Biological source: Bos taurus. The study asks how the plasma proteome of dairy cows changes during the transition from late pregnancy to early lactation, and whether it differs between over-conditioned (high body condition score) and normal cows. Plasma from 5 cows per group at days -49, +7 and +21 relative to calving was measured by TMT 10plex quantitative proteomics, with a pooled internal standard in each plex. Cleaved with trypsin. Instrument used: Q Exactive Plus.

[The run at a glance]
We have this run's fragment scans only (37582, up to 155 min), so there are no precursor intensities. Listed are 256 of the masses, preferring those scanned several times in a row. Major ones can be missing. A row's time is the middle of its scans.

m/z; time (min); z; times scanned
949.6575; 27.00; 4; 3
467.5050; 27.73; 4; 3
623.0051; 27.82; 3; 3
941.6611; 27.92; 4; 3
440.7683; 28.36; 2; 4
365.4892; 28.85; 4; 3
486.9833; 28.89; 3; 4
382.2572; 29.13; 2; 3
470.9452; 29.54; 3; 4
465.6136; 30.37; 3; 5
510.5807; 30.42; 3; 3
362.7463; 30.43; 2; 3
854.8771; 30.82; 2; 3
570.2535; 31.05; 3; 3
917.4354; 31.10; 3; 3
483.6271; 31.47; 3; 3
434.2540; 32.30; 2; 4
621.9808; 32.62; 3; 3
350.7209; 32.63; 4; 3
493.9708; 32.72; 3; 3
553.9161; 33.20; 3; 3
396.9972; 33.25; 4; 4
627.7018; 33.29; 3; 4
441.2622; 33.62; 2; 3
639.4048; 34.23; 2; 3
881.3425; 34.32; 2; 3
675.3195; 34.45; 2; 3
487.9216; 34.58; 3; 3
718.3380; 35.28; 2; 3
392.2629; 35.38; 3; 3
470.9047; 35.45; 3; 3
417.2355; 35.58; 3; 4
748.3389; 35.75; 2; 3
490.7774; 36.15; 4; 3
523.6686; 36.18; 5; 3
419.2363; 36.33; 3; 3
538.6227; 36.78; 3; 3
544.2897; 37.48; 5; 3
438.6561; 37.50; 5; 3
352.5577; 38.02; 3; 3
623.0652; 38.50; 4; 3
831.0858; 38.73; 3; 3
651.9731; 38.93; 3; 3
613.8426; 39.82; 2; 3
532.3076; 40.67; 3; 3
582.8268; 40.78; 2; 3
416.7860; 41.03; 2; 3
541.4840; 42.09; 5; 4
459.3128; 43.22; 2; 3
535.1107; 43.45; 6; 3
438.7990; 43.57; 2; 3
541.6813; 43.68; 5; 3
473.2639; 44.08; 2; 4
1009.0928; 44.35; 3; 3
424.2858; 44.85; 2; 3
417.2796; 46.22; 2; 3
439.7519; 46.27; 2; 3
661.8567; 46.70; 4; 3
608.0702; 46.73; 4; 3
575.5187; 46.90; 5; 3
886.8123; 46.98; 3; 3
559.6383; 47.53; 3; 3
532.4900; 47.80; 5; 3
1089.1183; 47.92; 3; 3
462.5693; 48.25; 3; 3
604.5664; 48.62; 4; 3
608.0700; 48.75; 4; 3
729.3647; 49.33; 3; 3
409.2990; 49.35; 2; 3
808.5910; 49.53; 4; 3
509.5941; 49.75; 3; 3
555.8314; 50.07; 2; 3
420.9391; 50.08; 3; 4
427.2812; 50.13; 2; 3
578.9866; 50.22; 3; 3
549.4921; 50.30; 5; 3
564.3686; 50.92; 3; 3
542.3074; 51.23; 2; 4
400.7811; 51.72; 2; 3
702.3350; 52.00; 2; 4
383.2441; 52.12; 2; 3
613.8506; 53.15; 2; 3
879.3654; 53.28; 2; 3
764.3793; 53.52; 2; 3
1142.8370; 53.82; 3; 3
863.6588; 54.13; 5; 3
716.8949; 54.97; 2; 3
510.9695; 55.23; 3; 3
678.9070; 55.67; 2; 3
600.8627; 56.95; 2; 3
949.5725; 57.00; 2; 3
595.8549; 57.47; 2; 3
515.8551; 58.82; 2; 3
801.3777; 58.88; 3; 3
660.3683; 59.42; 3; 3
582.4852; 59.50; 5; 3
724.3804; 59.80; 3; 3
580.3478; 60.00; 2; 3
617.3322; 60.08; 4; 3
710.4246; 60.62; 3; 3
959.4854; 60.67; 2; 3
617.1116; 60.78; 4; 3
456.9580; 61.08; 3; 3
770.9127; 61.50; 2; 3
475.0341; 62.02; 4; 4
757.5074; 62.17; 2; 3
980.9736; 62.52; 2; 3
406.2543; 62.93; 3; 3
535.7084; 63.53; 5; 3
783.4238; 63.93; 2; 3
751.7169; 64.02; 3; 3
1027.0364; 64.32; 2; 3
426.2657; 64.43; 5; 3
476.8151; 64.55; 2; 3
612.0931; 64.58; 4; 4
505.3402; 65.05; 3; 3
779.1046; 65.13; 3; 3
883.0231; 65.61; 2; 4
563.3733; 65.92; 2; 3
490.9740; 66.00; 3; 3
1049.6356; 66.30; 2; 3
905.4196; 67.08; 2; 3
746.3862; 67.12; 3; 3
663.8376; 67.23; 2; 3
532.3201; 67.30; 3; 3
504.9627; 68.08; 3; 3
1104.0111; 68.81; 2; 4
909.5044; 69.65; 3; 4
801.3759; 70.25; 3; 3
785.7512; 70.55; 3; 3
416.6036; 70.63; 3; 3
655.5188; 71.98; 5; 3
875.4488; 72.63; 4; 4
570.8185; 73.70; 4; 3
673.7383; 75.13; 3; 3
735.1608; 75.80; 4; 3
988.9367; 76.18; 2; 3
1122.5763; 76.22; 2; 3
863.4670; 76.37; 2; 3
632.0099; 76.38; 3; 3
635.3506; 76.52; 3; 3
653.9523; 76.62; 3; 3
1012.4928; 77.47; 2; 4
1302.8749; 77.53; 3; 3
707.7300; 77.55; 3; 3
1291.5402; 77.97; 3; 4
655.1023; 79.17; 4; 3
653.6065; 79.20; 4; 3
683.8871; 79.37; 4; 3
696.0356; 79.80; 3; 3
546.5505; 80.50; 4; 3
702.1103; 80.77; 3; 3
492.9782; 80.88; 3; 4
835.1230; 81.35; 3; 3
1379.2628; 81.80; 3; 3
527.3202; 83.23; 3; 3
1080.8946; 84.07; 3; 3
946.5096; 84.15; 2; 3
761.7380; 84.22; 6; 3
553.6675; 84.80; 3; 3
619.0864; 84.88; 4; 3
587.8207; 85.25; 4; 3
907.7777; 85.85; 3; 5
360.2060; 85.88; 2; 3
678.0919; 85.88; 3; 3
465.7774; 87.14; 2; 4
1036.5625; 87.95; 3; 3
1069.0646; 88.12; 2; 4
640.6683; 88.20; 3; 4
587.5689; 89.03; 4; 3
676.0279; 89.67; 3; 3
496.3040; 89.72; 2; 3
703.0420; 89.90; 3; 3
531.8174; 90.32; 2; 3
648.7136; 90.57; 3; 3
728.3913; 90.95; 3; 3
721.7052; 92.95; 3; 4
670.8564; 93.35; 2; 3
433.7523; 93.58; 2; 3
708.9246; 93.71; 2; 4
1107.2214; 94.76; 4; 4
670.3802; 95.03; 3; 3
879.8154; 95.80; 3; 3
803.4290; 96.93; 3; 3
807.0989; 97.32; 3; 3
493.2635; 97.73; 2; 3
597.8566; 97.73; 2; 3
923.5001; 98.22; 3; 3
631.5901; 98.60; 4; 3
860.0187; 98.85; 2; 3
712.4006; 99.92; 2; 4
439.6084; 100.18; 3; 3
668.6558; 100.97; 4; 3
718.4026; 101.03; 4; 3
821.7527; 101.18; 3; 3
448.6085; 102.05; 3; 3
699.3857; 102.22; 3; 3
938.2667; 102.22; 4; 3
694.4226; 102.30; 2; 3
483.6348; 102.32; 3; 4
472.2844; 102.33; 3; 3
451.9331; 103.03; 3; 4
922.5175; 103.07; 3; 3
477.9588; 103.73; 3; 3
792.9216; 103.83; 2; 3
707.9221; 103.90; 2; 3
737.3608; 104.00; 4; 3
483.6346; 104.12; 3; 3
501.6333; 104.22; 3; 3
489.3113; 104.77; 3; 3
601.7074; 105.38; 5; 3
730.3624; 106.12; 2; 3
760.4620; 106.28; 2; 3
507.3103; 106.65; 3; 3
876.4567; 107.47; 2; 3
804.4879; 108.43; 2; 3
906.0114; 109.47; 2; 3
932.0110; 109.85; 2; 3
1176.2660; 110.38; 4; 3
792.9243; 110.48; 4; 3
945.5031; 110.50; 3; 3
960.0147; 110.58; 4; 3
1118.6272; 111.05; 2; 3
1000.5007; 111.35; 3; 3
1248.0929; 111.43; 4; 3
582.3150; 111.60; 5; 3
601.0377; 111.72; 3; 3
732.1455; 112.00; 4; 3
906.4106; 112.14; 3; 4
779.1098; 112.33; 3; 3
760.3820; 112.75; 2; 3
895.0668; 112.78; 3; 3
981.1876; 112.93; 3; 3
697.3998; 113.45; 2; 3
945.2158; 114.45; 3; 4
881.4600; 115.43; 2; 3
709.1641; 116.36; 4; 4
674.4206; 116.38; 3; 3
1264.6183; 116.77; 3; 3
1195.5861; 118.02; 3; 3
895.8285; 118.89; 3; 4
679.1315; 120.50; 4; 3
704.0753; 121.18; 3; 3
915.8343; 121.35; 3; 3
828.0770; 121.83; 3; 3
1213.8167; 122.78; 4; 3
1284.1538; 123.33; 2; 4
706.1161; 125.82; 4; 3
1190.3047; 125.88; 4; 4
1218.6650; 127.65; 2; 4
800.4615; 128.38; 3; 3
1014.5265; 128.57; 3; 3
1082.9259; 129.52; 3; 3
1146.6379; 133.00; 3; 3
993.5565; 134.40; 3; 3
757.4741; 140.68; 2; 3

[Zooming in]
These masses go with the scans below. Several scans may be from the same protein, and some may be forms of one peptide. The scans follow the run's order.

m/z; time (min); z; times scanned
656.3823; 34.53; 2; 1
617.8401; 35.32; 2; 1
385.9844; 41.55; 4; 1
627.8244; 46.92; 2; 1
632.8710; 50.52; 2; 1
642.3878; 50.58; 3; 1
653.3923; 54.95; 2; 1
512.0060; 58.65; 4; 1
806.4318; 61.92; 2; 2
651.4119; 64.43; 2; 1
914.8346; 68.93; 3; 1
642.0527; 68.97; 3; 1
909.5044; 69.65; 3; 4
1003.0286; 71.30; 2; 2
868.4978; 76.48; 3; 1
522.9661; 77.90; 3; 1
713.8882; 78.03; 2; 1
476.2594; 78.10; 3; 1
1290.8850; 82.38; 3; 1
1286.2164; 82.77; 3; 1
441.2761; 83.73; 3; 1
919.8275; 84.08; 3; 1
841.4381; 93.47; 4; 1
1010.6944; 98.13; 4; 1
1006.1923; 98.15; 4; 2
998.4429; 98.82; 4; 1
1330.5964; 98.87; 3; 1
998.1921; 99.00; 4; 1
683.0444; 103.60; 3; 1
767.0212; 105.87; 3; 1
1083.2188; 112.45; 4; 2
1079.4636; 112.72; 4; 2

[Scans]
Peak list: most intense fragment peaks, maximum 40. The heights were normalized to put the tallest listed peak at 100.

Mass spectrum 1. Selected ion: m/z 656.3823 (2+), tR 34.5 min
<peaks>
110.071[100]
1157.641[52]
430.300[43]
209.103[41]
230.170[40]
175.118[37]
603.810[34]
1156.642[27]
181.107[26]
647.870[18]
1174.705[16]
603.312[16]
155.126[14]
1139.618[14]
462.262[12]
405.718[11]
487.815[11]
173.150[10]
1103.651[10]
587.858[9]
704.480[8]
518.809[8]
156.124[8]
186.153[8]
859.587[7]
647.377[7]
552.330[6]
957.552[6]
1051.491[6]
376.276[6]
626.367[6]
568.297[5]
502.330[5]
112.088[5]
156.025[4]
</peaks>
Peptide: HAEDK(tmt)LITR
P(correct): 99%
Fragment ions:
imm(H) 110.071
imm(R-NH3) 112.088
y1 175.118
a2 181.107
b2 209.103
cleaved tag 230.170
b5(2+) 405.718
y5(2+) 430.300
b6(2+) 462.262
y6(2+) 487.815
y4 502.330
b7(2+) 518.809
y7(2+) 552.330
y8(2+) 587.858
prec-H2O(2+) 647.377
prec-NH3(2+) 647.870
y5 859.587
y7 1103.651
y8 1174.705

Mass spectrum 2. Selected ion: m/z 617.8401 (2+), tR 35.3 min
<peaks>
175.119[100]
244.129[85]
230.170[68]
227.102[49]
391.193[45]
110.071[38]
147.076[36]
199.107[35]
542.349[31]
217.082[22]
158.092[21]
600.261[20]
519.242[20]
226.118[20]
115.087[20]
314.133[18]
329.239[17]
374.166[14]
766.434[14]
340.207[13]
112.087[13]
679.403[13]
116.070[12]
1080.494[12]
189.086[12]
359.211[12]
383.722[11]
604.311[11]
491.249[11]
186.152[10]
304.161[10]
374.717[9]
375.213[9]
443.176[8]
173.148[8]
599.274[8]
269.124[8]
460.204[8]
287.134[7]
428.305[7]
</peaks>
Peptide: (tmt)-VVNHSPQPQ
P(correct): 99%
Fragment ions:
imm(H) 110.071
y1 147.076
y2-H2O 226.118
y2-NH3 227.102
cleaved tag 230.170
y2 244.129
b1 329.239
b4(2+) 340.207
b5-H2O(2+) 374.717
b5-NH3(2+) 375.213
b5(2+) 383.722
b2 428.305
b3 542.349
b4 679.403
b5 766.434

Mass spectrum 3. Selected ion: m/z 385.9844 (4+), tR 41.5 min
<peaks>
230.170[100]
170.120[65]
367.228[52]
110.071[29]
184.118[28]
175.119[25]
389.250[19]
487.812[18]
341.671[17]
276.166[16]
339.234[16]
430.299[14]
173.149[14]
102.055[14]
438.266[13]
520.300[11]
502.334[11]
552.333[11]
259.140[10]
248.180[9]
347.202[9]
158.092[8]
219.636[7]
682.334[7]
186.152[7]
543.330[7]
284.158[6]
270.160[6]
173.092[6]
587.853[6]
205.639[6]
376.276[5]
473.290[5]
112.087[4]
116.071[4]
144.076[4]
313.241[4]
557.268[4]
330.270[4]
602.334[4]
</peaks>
Compared with scan 1, the neutral mass is about 229.16 Da heavier. The peaks in common include scan 1's y1, y4, y5(2+), y6(2+), y7(2+) and y8(2+). Moved by the same mass, divided by the ion's charge: scan 1's b2 to 438.266, b5(2+) to 520.300.
Peptide: (tmt)-HAEDK(tmt)LITR
P(correct): 99%
Fragment ions:
imm(E) 102.055
imm(H) 110.071
imm(R-NH3) 112.087
y1-NH3 158.092
y1 175.119
b1(2+) 184.118
b2(2+) 219.636
cleaved tag 230.170
y2-NH3 259.140
y2 276.166
b3(2+) 284.158
a1 339.234
b4(2+) 341.671
b5(3+) 347.202
b1 367.228
y3 389.250
y5(2+) 430.299
b2 438.266
internal-DK(tmt) 473.290
y6(2+) 487.812
y4 502.334
b5(2+) 520.300
y7-H2O(2+) 543.330
y7(2+) 552.333
y8(2+) 587.853
internal-EDK(tmt) 602.334
b4 682.334

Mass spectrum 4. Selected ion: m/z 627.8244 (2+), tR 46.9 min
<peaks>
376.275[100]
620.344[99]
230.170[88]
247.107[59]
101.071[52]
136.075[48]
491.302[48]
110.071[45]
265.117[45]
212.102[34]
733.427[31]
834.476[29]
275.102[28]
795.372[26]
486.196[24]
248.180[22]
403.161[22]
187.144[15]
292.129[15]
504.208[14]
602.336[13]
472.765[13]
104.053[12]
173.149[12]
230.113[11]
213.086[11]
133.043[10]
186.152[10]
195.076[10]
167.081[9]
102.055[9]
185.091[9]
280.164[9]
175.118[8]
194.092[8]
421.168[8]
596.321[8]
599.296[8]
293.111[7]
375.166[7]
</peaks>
Peptide: EYQTIEDK(tmt)
P(correct): 99%
Fragment ions:
imm(Q) 101.071
a1 102.055
imm(Y) 136.075
internal-QT-H2O 212.102
internal-QT 230.113
cleaved tag 230.170
a2 265.117
b2-H2O 275.102
internal-YQ 292.129
b2 293.111
y1 376.275
b3-H2O 403.161
b3 421.168
y6-H2O(2+) 472.765
y2 491.302
b4-H2O 504.208
y3-H2O 602.336
y3 620.344
y4 733.427
y5 834.476

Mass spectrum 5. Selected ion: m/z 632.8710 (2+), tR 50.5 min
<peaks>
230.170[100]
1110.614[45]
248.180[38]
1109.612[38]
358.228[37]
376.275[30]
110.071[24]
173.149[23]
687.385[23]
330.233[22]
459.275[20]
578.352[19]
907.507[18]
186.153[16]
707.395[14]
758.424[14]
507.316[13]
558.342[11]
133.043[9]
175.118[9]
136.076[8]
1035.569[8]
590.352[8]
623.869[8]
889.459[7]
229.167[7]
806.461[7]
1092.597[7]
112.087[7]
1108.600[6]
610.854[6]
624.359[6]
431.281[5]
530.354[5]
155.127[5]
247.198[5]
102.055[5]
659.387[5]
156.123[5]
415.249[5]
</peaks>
Peptide: (tmt)-QTVEAMK(tmt)
P(correct): 99%
Fragment ions:
imm(E) 102.055
cleaved tag 230.170
a1 330.233
b1 358.228
y1 376.275
a2 431.281
b2 459.275
y2 507.316
a3 530.354
b3 558.342
y3 578.352
prec-H2O(2+) 623.869
prec-NH3(2+) 624.359
a4 659.387
b4 687.385
y4 707.395
b5 758.424
y5 806.461
b6 889.459
y6 907.507

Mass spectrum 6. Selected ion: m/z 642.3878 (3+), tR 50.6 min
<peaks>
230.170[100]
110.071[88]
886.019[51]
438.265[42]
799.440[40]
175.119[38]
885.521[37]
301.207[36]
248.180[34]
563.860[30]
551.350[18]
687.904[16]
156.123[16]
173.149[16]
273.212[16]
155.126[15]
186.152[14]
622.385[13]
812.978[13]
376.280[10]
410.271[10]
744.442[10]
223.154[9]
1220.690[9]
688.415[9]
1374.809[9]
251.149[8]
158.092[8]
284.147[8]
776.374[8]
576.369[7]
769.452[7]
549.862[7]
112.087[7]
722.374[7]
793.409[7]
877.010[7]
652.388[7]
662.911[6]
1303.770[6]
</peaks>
Peptide: (tmt)-AHIAFK(tmt)PTVAQQR
P(correct): 99%
Fragment ions:
imm(H) 110.071
imm(R-NH3) 112.087
y1-NH3 158.092
y1 175.119
internal-HI-CO 223.154
cleaved tag 230.170
internal-HI 251.149
a1 273.212
b1 301.207
a2 410.271
b2 438.265
b3 551.350
b6(2+) 563.860
internal-AFK(tmt) 576.369
b4 622.385
y9(2+) 652.388
b8(2+) 662.911
y10(2+) 687.904
y11(2+) 744.442
b5 769.452
y7 799.440
y12(2+) 812.978
y9 1303.770
y10 1374.809

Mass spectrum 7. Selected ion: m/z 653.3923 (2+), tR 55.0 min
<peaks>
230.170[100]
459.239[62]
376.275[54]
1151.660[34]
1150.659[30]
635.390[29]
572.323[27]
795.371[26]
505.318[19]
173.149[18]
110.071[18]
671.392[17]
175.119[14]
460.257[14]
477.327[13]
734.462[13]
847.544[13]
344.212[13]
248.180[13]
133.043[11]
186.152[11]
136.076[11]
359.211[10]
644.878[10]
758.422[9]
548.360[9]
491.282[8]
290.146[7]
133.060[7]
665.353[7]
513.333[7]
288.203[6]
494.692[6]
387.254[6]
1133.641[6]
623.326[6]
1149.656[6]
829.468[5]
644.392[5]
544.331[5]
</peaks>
Peptide: (tmt)-NDLVSATK(tmt)
P(correct): 99%
Fragment ions:
cleaved tag 230.170
b1 344.212
y1 376.275
b2 459.239
y2 477.327
a3 544.331
y3 548.360
b3 572.323
y4 635.390
prec-H2O(2+) 644.392
prec-NH3(2+) 644.878
b4 671.392
y5 734.462
b5 758.422
b6 829.468
y6 847.544

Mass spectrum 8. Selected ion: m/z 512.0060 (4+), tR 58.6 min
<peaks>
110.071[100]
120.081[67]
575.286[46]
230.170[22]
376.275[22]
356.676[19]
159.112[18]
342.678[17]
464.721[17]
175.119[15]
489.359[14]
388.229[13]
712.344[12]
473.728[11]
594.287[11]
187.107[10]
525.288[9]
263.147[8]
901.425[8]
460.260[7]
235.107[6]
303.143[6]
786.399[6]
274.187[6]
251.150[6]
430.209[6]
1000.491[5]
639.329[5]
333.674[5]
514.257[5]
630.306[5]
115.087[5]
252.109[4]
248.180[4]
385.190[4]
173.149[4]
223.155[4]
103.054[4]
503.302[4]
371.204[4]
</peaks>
Peptide: (tmt)-TEDHFSVVDFNHNVR
P(correct): 99%
Fragment ions:
imm(H) 110.071
imm(F) 120.081
internal-SV-CO 159.112
y1 175.119
internal-SV 187.107
cleaved tag 230.170
internal-FS 235.107
internal-NH 252.109
y4(2+) 263.147
y2 274.187
b4(2+) 356.676
y3-NH3 371.204
y6-NH3(2+) 385.190
y3 388.229
b5(2+) 430.209
b2 460.260
b6-H2O(2+) 464.721
b6(2+) 473.728
b7-H2O(2+) 514.257
y4 525.288
b3 575.286
b9(2+) 630.306
y5 639.329
b4 712.344
y6 786.399
y7 901.425
y8 1000.491

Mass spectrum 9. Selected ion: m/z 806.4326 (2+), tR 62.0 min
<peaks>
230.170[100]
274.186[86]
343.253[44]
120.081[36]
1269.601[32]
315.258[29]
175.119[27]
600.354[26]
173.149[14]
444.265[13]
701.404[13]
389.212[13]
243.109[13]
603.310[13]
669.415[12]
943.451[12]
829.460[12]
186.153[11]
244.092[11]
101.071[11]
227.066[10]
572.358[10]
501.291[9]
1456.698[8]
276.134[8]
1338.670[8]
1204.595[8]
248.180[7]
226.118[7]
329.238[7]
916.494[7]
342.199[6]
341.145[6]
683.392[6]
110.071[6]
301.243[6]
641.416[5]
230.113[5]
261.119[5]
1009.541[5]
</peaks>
Peptide: (tmt)-LPTQPQDVDDVR
P(correct): 99%
Fragment ions:
imm(Q) 101.071
y1 175.119
internal-QP 226.118
internal-TQ 230.113
cleaved tag 230.170
internal-QD 244.092
y2 274.186
a1 315.258
internal-PQD 341.145
b1 343.253
y3 389.212
y5 603.310
a4 641.416
b4 669.415
y8 943.451
b7 1009.541
y11 1269.601
b10 1338.670

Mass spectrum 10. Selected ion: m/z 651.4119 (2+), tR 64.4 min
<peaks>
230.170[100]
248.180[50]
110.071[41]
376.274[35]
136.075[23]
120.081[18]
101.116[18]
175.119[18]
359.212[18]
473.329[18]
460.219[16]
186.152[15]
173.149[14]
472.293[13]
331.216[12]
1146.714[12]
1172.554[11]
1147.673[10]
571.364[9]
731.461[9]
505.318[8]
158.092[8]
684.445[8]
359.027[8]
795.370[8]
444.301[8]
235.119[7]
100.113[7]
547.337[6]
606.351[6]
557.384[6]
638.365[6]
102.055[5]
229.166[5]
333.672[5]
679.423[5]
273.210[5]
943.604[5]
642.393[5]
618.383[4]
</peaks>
Peptide: (tmt)-ELVLAGNK(tmt)
P(correct): 99%
Fragment ions:
imm(E) 102.055
cleaved tag 230.170
a1 331.216
b1 359.212
y1 376.274
a2 444.301
b2 472.293
y3 547.337
b3 571.364
y4 618.383
b4 684.445
y5 731.461
y7 943.604

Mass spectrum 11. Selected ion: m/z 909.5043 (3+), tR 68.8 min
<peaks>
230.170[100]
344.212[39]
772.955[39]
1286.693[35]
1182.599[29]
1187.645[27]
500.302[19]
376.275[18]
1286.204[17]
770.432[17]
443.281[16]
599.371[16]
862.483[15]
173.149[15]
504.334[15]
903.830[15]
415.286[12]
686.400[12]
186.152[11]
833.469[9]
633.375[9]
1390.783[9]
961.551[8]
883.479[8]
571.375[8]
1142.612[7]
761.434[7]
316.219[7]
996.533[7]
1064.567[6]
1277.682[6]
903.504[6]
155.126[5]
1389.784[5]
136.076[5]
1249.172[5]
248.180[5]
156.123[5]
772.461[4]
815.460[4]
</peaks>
Peptide: (tmt)-NVGVSFYADK(tmt)PEVTQEQK(tmt)
P(correct): 99%
Fragment ions:
imm(Y) 136.076
cleaved tag 230.170
a1 316.219
b1 344.212
y1 376.275
a2 415.286
b2 443.281
b3 500.302
y2 504.334
a4 571.375
b4 599.371
y3 633.375
b5 686.400
y4 761.434
b10(2+) 770.432
y9(2+) 772.955
b6-H2O 815.460
b6 833.469
y5 862.483
b12(2+) 883.479
prec-H2O(3+) 903.504
prec-NH3(3+) 903.830
y6 961.551
b7 996.533
y14(2+) 1064.567
y16(2+) 1142.612
b9 1182.599
y8 1187.645

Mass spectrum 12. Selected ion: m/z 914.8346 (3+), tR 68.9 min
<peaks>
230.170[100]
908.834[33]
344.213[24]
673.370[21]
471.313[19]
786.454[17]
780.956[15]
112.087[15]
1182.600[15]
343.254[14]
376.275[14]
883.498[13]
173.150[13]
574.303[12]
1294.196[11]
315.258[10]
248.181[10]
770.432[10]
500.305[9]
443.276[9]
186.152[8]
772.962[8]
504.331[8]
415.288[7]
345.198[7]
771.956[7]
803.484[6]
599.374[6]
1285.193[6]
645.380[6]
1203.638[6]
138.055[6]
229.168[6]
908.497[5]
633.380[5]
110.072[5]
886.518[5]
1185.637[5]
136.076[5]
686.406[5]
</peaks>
Relative to scan 11, this peptide measures about 15.99 Da heavier. The peaks in common include that scan's b3, b4, b5, b9, b10(2+), y1, y2 and y3. Moved by the same mass, divided by the ion's charge: scan 11's y8 to 1203.638, y9(2+) to 780.956.
Peptide: (tmt)-NVGVSFYADK(tmt)P(ox)EVTQEQK(tmt)
P(correct): 70%
Next best: none of these [30%]
Fragment ions:
imm(Y) 136.076
cleaved tag 230.170
b1 344.213
y1 376.275
a2 415.288
b2 443.276
b3 500.305
y2 504.331
b4 599.374
y3 633.380
b5 686.406
b10(2+) 770.432
y9-H2O(2+) 771.956
y9(2+) 780.956
prec-H2O(3+) 908.834
b9 1182.600
y8-H2O 1185.637
y8 1203.638

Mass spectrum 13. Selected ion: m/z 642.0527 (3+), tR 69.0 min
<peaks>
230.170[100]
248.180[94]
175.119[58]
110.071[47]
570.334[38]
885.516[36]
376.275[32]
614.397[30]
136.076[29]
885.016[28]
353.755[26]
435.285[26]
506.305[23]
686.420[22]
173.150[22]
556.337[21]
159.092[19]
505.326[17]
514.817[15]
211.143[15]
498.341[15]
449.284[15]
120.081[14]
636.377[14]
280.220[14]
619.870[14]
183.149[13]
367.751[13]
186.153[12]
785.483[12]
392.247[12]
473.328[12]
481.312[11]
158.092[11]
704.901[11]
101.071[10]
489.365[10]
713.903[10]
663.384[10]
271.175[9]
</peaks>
Peptide: (tmt)-K(tmt)FYNQVSTPLLR
P(correct): 99%
Fragment ions:
imm(Q) 101.071
imm(F) 120.081
imm(Y) 136.076
y1-NH3 158.092
y1 175.119
cleaved tag 230.170
y2-NH3 271.175
b2(2+) 367.751
b3(2+) 449.284
y4-NH3 481.312
y4 498.341
b4(2+) 506.305
b5(2+) 570.334
b6(2+) 619.870
prec-NH3(3+) 636.377
b7(2+) 663.384
y6 686.420
b8-H2O(2+) 704.901
b8(2+) 713.903
y7 785.483

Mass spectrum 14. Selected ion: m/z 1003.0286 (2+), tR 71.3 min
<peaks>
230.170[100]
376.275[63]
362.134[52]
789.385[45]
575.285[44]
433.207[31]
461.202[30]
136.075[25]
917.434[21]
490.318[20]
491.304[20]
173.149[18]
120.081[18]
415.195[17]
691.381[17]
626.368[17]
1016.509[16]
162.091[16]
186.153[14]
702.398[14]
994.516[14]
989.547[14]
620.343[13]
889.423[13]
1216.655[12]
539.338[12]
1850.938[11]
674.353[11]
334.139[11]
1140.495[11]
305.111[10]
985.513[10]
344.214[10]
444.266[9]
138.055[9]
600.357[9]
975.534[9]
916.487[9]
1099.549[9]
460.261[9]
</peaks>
Peptide: (tmt)-TEDVDQVTVYSYK(tmt)
P(correct): 99%
Fragment ions:
imm(Y) 136.075
cleaved tag 230.170
y1 376.275
b2 460.261
y2 539.338
b3 575.285
y3 626.368
b4 674.353
b5 789.385
b6 917.434
y6 989.547
prec-NH3(2+) 994.516
b7 1016.509
b8-H2O 1099.549

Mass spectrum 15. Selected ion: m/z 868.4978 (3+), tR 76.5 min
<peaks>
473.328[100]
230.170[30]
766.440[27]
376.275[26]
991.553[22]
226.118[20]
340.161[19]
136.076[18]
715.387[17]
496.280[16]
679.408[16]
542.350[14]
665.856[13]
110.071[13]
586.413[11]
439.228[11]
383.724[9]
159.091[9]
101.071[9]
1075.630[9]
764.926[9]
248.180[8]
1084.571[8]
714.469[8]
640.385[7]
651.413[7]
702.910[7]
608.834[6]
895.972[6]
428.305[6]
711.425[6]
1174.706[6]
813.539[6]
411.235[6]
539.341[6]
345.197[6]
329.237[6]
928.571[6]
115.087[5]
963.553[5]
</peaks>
Relative to scan 2, the neutral mass is about 1368.81 Da heavier. Shared peaks include that scan's b1, b2, b3, b4, b5 and b5(2+).
Peptide: (tmt)-VVNHSPQPQNVVFDVQIPK(tmt)
P(correct): 99%
Fragment ions:
imm(Q) 101.071
imm(H) 110.071
internal-PQ 226.118
cleaved tag 230.170
b1 329.237
internal-PQN 340.161
y1 376.275
b5(2+) 383.724
b2 428.305
internal-PQNV 439.228
y2 473.328
b7(2+) 496.280
b3 542.350
y3 586.413
b9(2+) 608.834
a4 651.413
b10(2+) 665.856
b4 679.408
y4 714.469
b11(2+) 715.387
b12(2+) 764.926
b5 766.440
y5 813.539
b14(2+) 895.972
y6 928.571
a7 963.553
b7 991.553
y7 1075.630
y8 1174.706

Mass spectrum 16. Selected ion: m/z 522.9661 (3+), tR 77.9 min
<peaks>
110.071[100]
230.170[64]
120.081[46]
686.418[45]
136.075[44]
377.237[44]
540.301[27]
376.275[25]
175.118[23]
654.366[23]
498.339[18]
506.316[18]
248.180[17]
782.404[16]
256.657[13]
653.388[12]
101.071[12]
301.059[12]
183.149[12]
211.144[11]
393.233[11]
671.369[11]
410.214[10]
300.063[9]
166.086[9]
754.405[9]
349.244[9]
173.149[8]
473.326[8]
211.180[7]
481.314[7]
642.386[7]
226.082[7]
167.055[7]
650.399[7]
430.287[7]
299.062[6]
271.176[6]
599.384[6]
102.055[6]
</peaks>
Compared with scan 13, the neutral mass is about 357.26 Da lighter. Recurring here: scan 13's y1, y4 and y6.
Peptide: (tmt)-FYNQVSTPLLR
P(correct): 99%
Fragment ions:
imm(Q) 101.071
imm(F) 120.081
imm(Y) 136.075
y1 175.118
cleaved tag 230.170
y2-NH3 271.176
a1 349.244
b1 377.237
y4-NH3 481.314
y4 498.339
b2 540.301
y5 599.384
y6 686.418
a4 754.405
b4 782.404

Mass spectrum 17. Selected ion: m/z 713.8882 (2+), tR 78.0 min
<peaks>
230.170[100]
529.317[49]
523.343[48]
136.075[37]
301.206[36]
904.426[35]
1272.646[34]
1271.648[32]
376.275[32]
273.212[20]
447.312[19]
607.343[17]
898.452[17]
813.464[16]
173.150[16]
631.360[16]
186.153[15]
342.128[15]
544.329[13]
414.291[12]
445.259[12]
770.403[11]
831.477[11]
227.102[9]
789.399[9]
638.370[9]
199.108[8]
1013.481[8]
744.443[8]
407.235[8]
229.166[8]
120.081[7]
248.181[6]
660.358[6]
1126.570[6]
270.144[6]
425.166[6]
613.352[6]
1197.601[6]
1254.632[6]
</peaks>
Peptide: (tmt)-ALDMEDFK(tmt)
P(correct): 99%
Fragment ions:
imm(F) 120.081
cleaved tag 230.170
a1 273.212
b1 301.206
y1 376.275
b2 414.291
y2 523.343
b3 529.317
y3 638.370
b4 660.358
b5 789.399
y5 898.452
b6 904.426
y6 1013.481
y7 1126.570
Probable second peptide in the scan: (tmt)-SQVSLSVSSVTPEDTATYYC(cam)AK(tmt) (4+, m/z 713.62): b2 445.259, y2 447.312, b3 544.329, y3 607.343, b4 631.360, b5 744.443, y4 770.403, b6 831.477

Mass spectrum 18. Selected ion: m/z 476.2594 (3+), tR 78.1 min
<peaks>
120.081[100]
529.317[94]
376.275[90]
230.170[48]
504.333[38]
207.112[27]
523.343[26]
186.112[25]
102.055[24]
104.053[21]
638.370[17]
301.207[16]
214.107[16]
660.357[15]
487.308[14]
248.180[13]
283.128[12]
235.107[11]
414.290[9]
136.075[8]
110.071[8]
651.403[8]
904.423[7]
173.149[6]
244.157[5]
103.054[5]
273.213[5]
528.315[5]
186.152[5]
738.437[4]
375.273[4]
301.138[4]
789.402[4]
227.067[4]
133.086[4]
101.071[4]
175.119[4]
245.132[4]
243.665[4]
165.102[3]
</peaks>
The same neutral mass as scan 17, in a different charge state and at about the same time. Shared peaks include that scan's b2, b3, b4, b5, b6, y1, y2 and y3.
Peptide: (tmt)-ALDMEDFK(tmt)
P(correct): 99%
Fragment ions:
imm(E) 102.055
imm(M) 104.053
imm(F) 120.081
cleaved tag 230.170
a1 273.213
b1 301.207
y1 376.275
b2 414.290
y2 523.343
b3 529.317
y3 638.370
b4 660.357
b5 789.402
b6 904.423

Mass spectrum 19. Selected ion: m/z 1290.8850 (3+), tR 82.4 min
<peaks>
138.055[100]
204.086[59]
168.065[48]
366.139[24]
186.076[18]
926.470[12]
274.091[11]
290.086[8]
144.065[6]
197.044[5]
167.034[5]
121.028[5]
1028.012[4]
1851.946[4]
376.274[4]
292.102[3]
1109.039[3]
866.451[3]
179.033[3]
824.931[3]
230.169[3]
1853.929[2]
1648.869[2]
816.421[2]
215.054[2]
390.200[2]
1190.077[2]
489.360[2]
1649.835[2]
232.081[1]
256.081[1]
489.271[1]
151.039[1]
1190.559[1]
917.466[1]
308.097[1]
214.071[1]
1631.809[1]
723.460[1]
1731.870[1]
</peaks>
Peptide: (tmt)-C(cam)VYN(HexNAc4Hex5NeuAc1NeuGc1)C(cam)SFIK(tmt) selected as M+1
P(correct): 90%
Fragment ions:
HexNAc fragment oxonium 138.055
HexNAc fragment oxonium 144.065
HexNAc-2H2O oxonium 168.065
HexNAc-H2O oxonium 186.076
HexNAc oxonium 204.086
cleaved tag 230.169
NeuAc-H2O oxonium 274.091
NeuGc-H2O oxonium 290.086
NeuAc oxonium 292.102
NeuGc oxonium 308.097
HexHexNAc oxonium 366.139
y1 376.274
b1 390.200
b2 489.271
y2 489.360
y4 723.460
Y0(2+) 824.931
Y1(2+) 926.470
Y2(2+) 1028.012
Y3(2+) 1109.039
Y4(2+) 1190.077
Y0 1648.869
Y1 1851.946

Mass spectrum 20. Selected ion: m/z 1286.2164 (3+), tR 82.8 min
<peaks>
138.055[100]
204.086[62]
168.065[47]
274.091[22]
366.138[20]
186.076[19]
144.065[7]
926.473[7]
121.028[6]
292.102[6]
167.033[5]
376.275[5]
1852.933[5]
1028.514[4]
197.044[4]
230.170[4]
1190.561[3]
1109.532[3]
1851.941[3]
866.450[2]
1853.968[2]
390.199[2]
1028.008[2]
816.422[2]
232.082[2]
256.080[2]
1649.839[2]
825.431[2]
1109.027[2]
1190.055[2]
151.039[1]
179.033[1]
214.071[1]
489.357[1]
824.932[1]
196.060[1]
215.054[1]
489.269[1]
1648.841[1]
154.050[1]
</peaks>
Peptide: (tmt)-C(cam)VYNC(cam)SFIK(tmt) carrying about 2206 Da of N-glycan of unsettled composition, taking the precursor as the M+2 isotope peak
P(correct): 90%
Fragment ions:
HexNAc fragment oxonium 138.055
HexNAc fragment oxonium 144.065
HexNAc-2H2O oxonium 168.065
HexNAc-H2O oxonium 186.076
HexNAc oxonium 204.086
cleaved tag 230.170
NeuAc-H2O oxonium 274.091
NeuAc oxonium 292.102
HexHexNAc oxonium 366.138
y1 376.275
b1 390.199
b2 489.269
y2 489.357
Y0(2+) 824.932
Y0(2+) isotope 825.431
y5-NH3 866.450
Y1(2+) 926.473
Y2(2+) 1028.008
Y2(2+) isotope 1028.514
Y3(2+) 1109.027
Y3(2+) isotope 1109.532
Y4(2+) 1190.055
Y4(2+) isotope 1190.561
Y0 1648.841
Y0 isotope 1649.839
Y1 1851.941
Y1 isotope 1852.933

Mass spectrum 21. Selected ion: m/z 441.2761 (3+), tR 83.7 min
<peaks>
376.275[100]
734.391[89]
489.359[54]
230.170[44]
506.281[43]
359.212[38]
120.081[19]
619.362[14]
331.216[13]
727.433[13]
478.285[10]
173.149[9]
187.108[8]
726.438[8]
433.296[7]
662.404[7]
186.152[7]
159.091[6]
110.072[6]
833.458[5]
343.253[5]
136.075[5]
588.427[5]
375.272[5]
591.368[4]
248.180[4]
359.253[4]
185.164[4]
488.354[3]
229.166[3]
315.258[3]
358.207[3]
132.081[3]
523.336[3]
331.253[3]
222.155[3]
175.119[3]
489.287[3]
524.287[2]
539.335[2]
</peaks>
Peptide: (tmt)-EFLDVIK(tmt)
P(correct): 99%
Fragment ions:
imm(F) 120.081
cleaved tag 230.170
a1 331.216
b1 359.212
y1 376.275
a2 478.285
y2 489.359
b2 506.281
y3 588.427
a3 591.368
b3 619.362
b4 734.391
b5 833.458

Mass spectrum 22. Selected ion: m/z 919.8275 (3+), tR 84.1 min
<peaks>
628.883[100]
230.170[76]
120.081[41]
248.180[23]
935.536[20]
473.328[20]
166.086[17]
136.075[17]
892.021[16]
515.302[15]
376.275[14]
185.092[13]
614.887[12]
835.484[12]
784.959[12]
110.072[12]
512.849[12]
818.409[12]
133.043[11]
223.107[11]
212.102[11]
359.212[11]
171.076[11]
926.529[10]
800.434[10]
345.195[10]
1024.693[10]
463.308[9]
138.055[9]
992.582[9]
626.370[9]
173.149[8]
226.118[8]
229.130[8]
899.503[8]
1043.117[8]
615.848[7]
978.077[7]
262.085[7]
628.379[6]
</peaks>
Peptide: no reliable match

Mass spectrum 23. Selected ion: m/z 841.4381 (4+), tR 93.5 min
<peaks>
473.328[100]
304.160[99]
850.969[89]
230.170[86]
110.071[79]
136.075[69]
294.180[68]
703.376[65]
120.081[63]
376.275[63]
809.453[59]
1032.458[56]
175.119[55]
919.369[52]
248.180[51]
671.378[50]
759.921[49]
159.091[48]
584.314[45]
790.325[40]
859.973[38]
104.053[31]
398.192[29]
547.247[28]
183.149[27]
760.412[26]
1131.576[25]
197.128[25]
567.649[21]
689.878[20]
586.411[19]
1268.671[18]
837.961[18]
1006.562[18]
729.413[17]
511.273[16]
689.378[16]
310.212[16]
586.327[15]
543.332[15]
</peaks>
Peptide: (tmt)-TILQMSLDHHIVTPLTAMVIENEAGDER
P(correct): 90%
Fragment ions:
imm(M) 104.053
imm(H) 110.071
y1 175.119
cleaved tag 230.170
y2 304.160
y5 547.247
b10(2+) 703.376
b11(2+) 759.921
y7 790.325
b12(2+) 809.453
b13-H2O(2+) 850.969
b13(2+) 859.973
y8 919.369
b16-H2O(2+) 1006.562
y9 1032.458
b9 1268.671

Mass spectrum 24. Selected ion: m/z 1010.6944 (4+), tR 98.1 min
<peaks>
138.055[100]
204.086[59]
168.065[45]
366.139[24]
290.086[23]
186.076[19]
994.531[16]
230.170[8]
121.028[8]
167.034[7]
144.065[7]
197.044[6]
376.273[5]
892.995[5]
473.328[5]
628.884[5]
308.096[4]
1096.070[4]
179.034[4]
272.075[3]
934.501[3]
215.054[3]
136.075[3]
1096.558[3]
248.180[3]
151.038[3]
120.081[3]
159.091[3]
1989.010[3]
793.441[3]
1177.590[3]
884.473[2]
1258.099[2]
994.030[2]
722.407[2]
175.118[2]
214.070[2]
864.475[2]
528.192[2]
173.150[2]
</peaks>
Peptide: (tmt)-TFMLAASWN(HexNAc4Hex7NeuGc1)GTK(tmt) selected as M+1
P(correct): 90%
Fragment ions:
imm(F) 120.081
HexNAc fragment oxonium 138.055
HexNAc fragment oxonium 144.065
imm(W) 159.091
HexNAc-2H2O oxonium 168.065
HexNAc-H2O oxonium 186.076
HexNAc oxonium 204.086
cleaved tag 230.170
NeuGc-H2O oxonium 290.086
NeuGc oxonium 308.096
HexHexNAc oxonium 366.139
y1 376.273
Hex2HexNAc oxonium 528.192
b4 722.407
b5 793.441
b6 864.475
Y0(2+) 892.995
Y1(2+) 994.531
Y2(2+) 1096.070
Y4(2+) 1258.099

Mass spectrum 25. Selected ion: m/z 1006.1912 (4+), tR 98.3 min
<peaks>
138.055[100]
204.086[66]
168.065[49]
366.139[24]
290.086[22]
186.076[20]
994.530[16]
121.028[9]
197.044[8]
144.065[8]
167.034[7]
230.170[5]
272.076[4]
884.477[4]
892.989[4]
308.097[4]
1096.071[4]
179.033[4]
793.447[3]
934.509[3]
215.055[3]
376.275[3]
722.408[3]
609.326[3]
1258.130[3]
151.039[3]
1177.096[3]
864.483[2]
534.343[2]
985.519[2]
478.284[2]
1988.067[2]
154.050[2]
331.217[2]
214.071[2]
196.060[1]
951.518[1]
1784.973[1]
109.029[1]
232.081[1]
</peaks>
Peptide: (tmt)-TFMLAASWN(HexNAc4Hex5NeuGc2)GTK(tmt)
P(correct): 90%
Fragment ions:
HexNAc fragment oxonium 138.055
HexNAc fragment oxonium 144.065
HexNAc-2H2O oxonium 168.065
HexNAc-H2O oxonium 186.076
HexNAc oxonium 204.086
cleaved tag 230.170
NeuGc-H2O oxonium 290.086
NeuGc oxonium 308.097
b1 331.217
HexHexNAc oxonium 366.139
y1 376.275
b2 478.284
y3 534.343
b3 609.326
b4 722.408
b5 793.447
b6 864.483
Y0(2+) 892.989
b7 951.518
Y1(2+) 994.530
Y2(2+) 1096.071
Y3(2+) 1177.096
Y4(2+) 1258.130
Y0 1784.973
Y1 1988.067

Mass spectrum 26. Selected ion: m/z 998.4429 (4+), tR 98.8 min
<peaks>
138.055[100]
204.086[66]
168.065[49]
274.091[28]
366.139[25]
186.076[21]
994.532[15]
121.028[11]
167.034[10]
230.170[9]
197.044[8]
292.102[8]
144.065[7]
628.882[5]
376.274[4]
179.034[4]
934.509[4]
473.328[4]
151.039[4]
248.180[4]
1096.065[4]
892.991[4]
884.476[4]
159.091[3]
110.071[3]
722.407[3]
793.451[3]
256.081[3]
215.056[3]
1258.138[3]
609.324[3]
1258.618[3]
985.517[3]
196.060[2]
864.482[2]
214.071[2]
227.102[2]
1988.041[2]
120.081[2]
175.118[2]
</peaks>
Peptide: (tmt)-TFMLAASWN(HexNAc4Hex5NeuAc2)GTK(tmt) selected as M+1
P(correct): 90%
Fragment ions:
imm(F) 120.081
HexNAc fragment oxonium 138.055
HexNAc fragment oxonium 144.065
imm(W) 159.091
HexNAc-2H2O oxonium 168.065
HexNAc-H2O oxonium 186.076
HexNAc oxonium 204.086
cleaved tag 230.170
NeuAc-H2O oxonium 274.091
NeuAc oxonium 292.102
HexHexNAc oxonium 366.139
y1 376.274
b3 609.324
b4 722.407
b5 793.451
b6 864.482
Y0(2+) 892.991
Y1(2+) 994.532
Y2(2+) 1096.065
Y1 1988.041

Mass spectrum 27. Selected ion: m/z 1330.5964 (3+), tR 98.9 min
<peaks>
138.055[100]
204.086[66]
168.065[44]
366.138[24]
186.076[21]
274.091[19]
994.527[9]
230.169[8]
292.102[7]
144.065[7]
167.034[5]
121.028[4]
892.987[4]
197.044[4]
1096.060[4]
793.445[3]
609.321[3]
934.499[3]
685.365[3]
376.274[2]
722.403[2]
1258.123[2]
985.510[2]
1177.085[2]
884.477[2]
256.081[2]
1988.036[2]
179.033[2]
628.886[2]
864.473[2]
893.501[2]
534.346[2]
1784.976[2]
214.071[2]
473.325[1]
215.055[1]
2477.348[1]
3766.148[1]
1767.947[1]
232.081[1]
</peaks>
Peptide: (tmt)-TFMLAASWN(HexNAc4Hex5NeuAc2)GTK(tmt)
P(correct): 90%
Fragment ions:
HexNAc fragment oxonium 138.055
HexNAc fragment oxonium 144.065
HexNAc-2H2O oxonium 168.065
HexNAc-H2O oxonium 186.076
HexNAc oxonium 204.086
cleaved tag 230.169
NeuAc-H2O oxonium 274.091
NeuAc oxonium 292.102
HexHexNAc oxonium 366.138
y1 376.274
y3 534.346
b3 609.321
b4 722.403
b5 793.445
b6 864.473
Y0(2+) 892.987
Y1(2+) 994.527
Y2(2+) 1096.060
Y3(2+) 1177.085
Y4(2+) 1258.123
Y0 1784.976
Y1 1988.036

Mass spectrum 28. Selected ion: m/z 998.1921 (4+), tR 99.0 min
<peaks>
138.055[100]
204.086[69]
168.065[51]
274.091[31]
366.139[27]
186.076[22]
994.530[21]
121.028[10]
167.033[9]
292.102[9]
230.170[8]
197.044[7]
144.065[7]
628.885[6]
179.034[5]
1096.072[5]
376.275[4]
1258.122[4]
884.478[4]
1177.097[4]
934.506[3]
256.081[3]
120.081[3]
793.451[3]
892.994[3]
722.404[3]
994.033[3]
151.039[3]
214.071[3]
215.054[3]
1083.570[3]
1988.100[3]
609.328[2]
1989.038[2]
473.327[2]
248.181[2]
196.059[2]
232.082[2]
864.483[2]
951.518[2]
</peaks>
Peptide: (tmt)-TFMLAASWN(HexNAc4Hex5NeuAc2)GTK(tmt)
P(correct): 90%
Fragment ions:
imm(F) 120.081
HexNAc fragment oxonium 138.055
HexNAc fragment oxonium 144.065
HexNAc-2H2O oxonium 168.065
HexNAc-H2O oxonium 186.076
HexNAc oxonium 204.086
cleaved tag 230.170
NeuAc-H2O oxonium 274.091
NeuAc oxonium 292.102
HexHexNAc oxonium 366.139
y1 376.275
b3 609.328
b4 722.404
b5 793.451
b6 864.483
Y0(2+) 892.994
b7 951.518
Y1(2+) 994.530
Y2(2+) 1096.072
Y3(2+) 1177.097
Y4(2+) 1258.122

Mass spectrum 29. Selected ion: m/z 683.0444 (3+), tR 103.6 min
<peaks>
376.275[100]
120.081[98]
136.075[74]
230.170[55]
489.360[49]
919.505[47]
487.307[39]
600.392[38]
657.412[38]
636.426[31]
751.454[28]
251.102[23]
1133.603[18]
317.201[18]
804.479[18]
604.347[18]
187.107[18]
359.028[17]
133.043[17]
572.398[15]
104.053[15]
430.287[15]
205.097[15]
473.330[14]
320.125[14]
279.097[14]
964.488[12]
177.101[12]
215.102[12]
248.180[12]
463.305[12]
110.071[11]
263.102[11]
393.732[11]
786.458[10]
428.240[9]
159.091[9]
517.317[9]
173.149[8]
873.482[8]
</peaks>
Peptide: (tmt)-SLGIGFDVDYDFLK(tmt)
P(correct): 99%
Fragment ions:
imm(F) 120.081
imm(Y) 136.075
internal-GF-CO 177.101
internal-DV-CO 187.107
internal-GF 205.097
internal-DV 215.102
cleaved tag 230.170
internal-DY-CO 251.102
internal-FD 263.102
internal-DY 279.097
b1 317.201
internal-GFD 320.125
y1 376.275
b2 430.287
b3 487.307
y2 489.360
a4 572.398
b4 600.392
y3 636.426
b5 657.412
y4 751.454
b6 804.479
b7 919.505
b9 1133.603

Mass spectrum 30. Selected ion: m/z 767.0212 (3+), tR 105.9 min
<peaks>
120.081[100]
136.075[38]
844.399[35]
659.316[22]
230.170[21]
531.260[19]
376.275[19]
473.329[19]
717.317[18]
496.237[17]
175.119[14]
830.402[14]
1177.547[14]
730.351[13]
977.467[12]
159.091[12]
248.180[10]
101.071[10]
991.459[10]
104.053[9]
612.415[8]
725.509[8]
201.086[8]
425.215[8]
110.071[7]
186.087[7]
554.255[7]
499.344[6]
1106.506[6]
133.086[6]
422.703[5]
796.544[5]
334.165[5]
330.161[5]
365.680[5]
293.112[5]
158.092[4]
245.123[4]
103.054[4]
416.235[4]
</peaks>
Peptide: (tmt)-DADQANFMAEFLYEYSR
P(correct): 99%
Fragment ions:
imm(Q) 101.071
imm(M) 104.053
imm(F) 120.081
imm(Y) 136.075
y1-NH3 158.092
y1 175.119
internal-AN 186.087
internal-AE 201.086
cleaved tag 230.170
y2-NH3 245.123
internal-YE 293.112
b2 416.235
y3 425.215
b3 531.260
y4 554.255
b4 659.316
y5 717.317
b5 730.351
y6 830.402
b6 844.399
y7 977.467
b7 991.459
y8 1106.506
y9 1177.547

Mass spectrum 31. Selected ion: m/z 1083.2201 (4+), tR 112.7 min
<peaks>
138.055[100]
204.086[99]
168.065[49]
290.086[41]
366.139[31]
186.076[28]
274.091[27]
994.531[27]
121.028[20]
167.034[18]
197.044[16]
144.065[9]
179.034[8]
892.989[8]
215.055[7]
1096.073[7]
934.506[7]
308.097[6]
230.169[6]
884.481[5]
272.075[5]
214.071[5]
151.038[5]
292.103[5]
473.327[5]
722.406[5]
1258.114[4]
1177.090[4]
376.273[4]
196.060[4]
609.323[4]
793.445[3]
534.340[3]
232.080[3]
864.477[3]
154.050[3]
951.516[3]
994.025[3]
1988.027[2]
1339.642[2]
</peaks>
Peptide: (tmt)-TFMLAASWN(HexNAc4Hex7NeuAc1NeuGc1)GTK(tmt)
P(correct): 90%
Fragment ions:
HexNAc fragment oxonium 138.055
HexNAc fragment oxonium 144.065
HexNAc-2H2O oxonium 168.065
HexNAc-H2O oxonium 186.076
HexNAc oxonium 204.086
cleaved tag 230.169
NeuAc-H2O oxonium 274.091
NeuGc-H2O oxonium 290.086
NeuAc oxonium 292.103
NeuGc oxonium 308.097
HexHexNAc oxonium 366.139
y1 376.273
y3 534.340
b3 609.323
b4 722.406
b5 793.445
b6 864.477
Y0(2+) 892.989
b7 951.516
Y1(2+) 994.531
Y2(2+) 1096.073
Y3(2+) 1177.090
Y4(2+) 1258.114
Y1 1988.027

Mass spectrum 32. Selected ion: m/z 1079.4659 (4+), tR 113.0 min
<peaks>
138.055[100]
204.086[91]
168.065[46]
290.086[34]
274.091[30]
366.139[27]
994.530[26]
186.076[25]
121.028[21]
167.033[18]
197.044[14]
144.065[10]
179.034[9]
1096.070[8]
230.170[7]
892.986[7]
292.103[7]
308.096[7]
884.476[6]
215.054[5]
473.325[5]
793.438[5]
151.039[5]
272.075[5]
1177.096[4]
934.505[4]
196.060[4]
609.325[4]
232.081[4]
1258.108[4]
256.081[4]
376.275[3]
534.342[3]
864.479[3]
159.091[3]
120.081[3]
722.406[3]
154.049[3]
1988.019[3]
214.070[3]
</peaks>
Peptide: (tmt)-TFMLAASWN(HexNAc4Hex5NeuAc1NeuGc2)GTK(tmt) selected as M+2
P(correct): 90%
Fragment ions:
imm(F) 120.081
HexNAc fragment oxonium 138.055
HexNAc fragment oxonium 144.065
imm(W) 159.091
HexNAc-2H2O oxonium 168.065
HexNAc-H2O oxonium 186.076
HexNAc oxonium 204.086
cleaved tag 230.170
NeuAc-H2O oxonium 274.091
NeuGc-H2O oxonium 290.086
NeuAc oxonium 292.103
NeuGc oxonium 308.096
HexHexNAc oxonium 366.139
y1 376.275
y3 534.342
b3 609.325
b4 722.406
b5 793.438
b6 864.479
Y0(2+) 892.986
Y1(2+) 994.530
Y2(2+) 1096.070
Y3(2+) 1177.096
Y4(2+) 1258.108
Y1 1988.019

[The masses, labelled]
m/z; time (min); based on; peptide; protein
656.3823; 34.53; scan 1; HAEDK(tmt)LITR; ORM1
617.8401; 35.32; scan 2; (tmt)-VVNHSPQPQ; ITIH2
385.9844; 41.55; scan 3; (tmt)-HAEDK(tmt)LITR; ORM1
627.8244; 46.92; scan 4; EYQTIEDK(tmt); ORM1
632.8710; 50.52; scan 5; (tmt)-QTVEAMK(tmt); ITIH2
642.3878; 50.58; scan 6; (tmt)-AHIAFK(tmt)PTVAQQR; ITIH2
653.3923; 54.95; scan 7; (tmt)-NDLVSATK(tmt); ITIH2
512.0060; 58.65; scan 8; (tmt)-TEDHFSVVDFNHNVR; ITIH2
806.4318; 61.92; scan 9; (tmt)-LPTQPQDVDDVR; AFM
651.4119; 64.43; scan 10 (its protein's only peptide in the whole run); (tmt)-ELVLAGNK(tmt); IGFALS (rests on one peptide)
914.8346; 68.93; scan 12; (tmt)-NVGVSFYADK(tmt)P(ox)EVTQEQK(tmt) (uncertain); ORM1, if the peptide is right
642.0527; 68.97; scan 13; (tmt)-K(tmt)FYNQVSTPLLR; ITIH2
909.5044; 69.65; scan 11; (tmt)-NVGVSFYADK(tmt)PEVTQEQK(tmt); ORM1
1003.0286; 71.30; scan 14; (tmt)-TEDVDQVTVYSYK(tmt); ITIH2
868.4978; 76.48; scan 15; (tmt)-VVNHSPQPQNVVFDVQIPK(tmt); ITIH2
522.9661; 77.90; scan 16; (tmt)-FYNQVSTPLLR; ITIH2
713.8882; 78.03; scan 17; (tmt)-ALDMEDFK(tmt); ITIH2
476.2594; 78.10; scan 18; (tmt)-ALDMEDFK(tmt); ITIH2
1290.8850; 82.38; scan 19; (tmt)-C(cam)VYN(HexNAc4Hex5NeuAc1NeuGc1)C(cam)SFIK(tmt) selected as M+1; ORM1
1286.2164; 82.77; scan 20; (tmt)-C(cam)VYNC(cam)SFIK(tmt), glycosylated (about 2206 Da of glycan, composition uncertain), taking the precursor as the M+2 isotope peak; ORM1
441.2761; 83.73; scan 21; (tmt)-EFLDVIK(tmt); ORM1
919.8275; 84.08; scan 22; unassigned; -
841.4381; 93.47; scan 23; (tmt)-TILQMSLDHHIVTPLTAMVIENEAGDER; ITIH2
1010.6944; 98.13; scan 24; (tmt)-TFMLAASWN(HexNAc4Hex7NeuGc1)GTK(tmt) selected as M+1; ORM1
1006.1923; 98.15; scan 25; (tmt)-TFMLAASWN(HexNAc4Hex5NeuGc2)GTK(tmt); ORM1
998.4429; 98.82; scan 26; (tmt)-TFMLAASWN(HexNAc4Hex5NeuAc2)GTK(tmt) selected as M+1; ORM1
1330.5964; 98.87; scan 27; (tmt)-TFMLAASWN(HexNAc4Hex5NeuAc2)GTK(tmt); ORM1
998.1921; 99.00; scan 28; (tmt)-TFMLAASWN(HexNAc4Hex5NeuAc2)GTK(tmt); ORM1
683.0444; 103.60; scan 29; (tmt)-SLGIGFDVDYDFLK(tmt); ITIH2
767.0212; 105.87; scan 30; (tmt)-DADQANFMAEFLYEYSR; AFM
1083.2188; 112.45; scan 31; (tmt)-TFMLAASWN(HexNAc4Hex7NeuAc1NeuGc1)GTK(tmt); ORM1
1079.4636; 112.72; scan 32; (tmt)-TFMLAASWN(HexNAc4Hex5NeuAc1NeuGc2)GTK(tmt) selected as M+2; ORM1

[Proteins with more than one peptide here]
- Scans 1, 3, 4, 11, 19, 20, 21, 24, 25, 26, 27, 28, 31 and 32: 6 peptides of Alpha-1-acid glycoprotein (ORM1, Q3SZR3). These scans cover residues 74-99, 128-157 and 159-165 of its 202 residues. Scan 12 may belong here too.
- Scans 2, 5, 6, 7, 8, 13, 14, 15, 16, 17, 18, 23 and 29: 12 peptides of Inter-alpha-trypsin inhibitor heavy chain 2 (ITIH2, A0AAA9RW75). These scans cover residues 137-149, 167-185, 232-239, 320-332, 401-407, 415-429, 433-440, 523-536, 561-572 and 684-711 of its 1019 residues.
- Scans 9 and 30: 2 peptides of Afamin (AFM, G3MYZ3). These scans cover residues 22-33 and 344-360 of its 604 residues.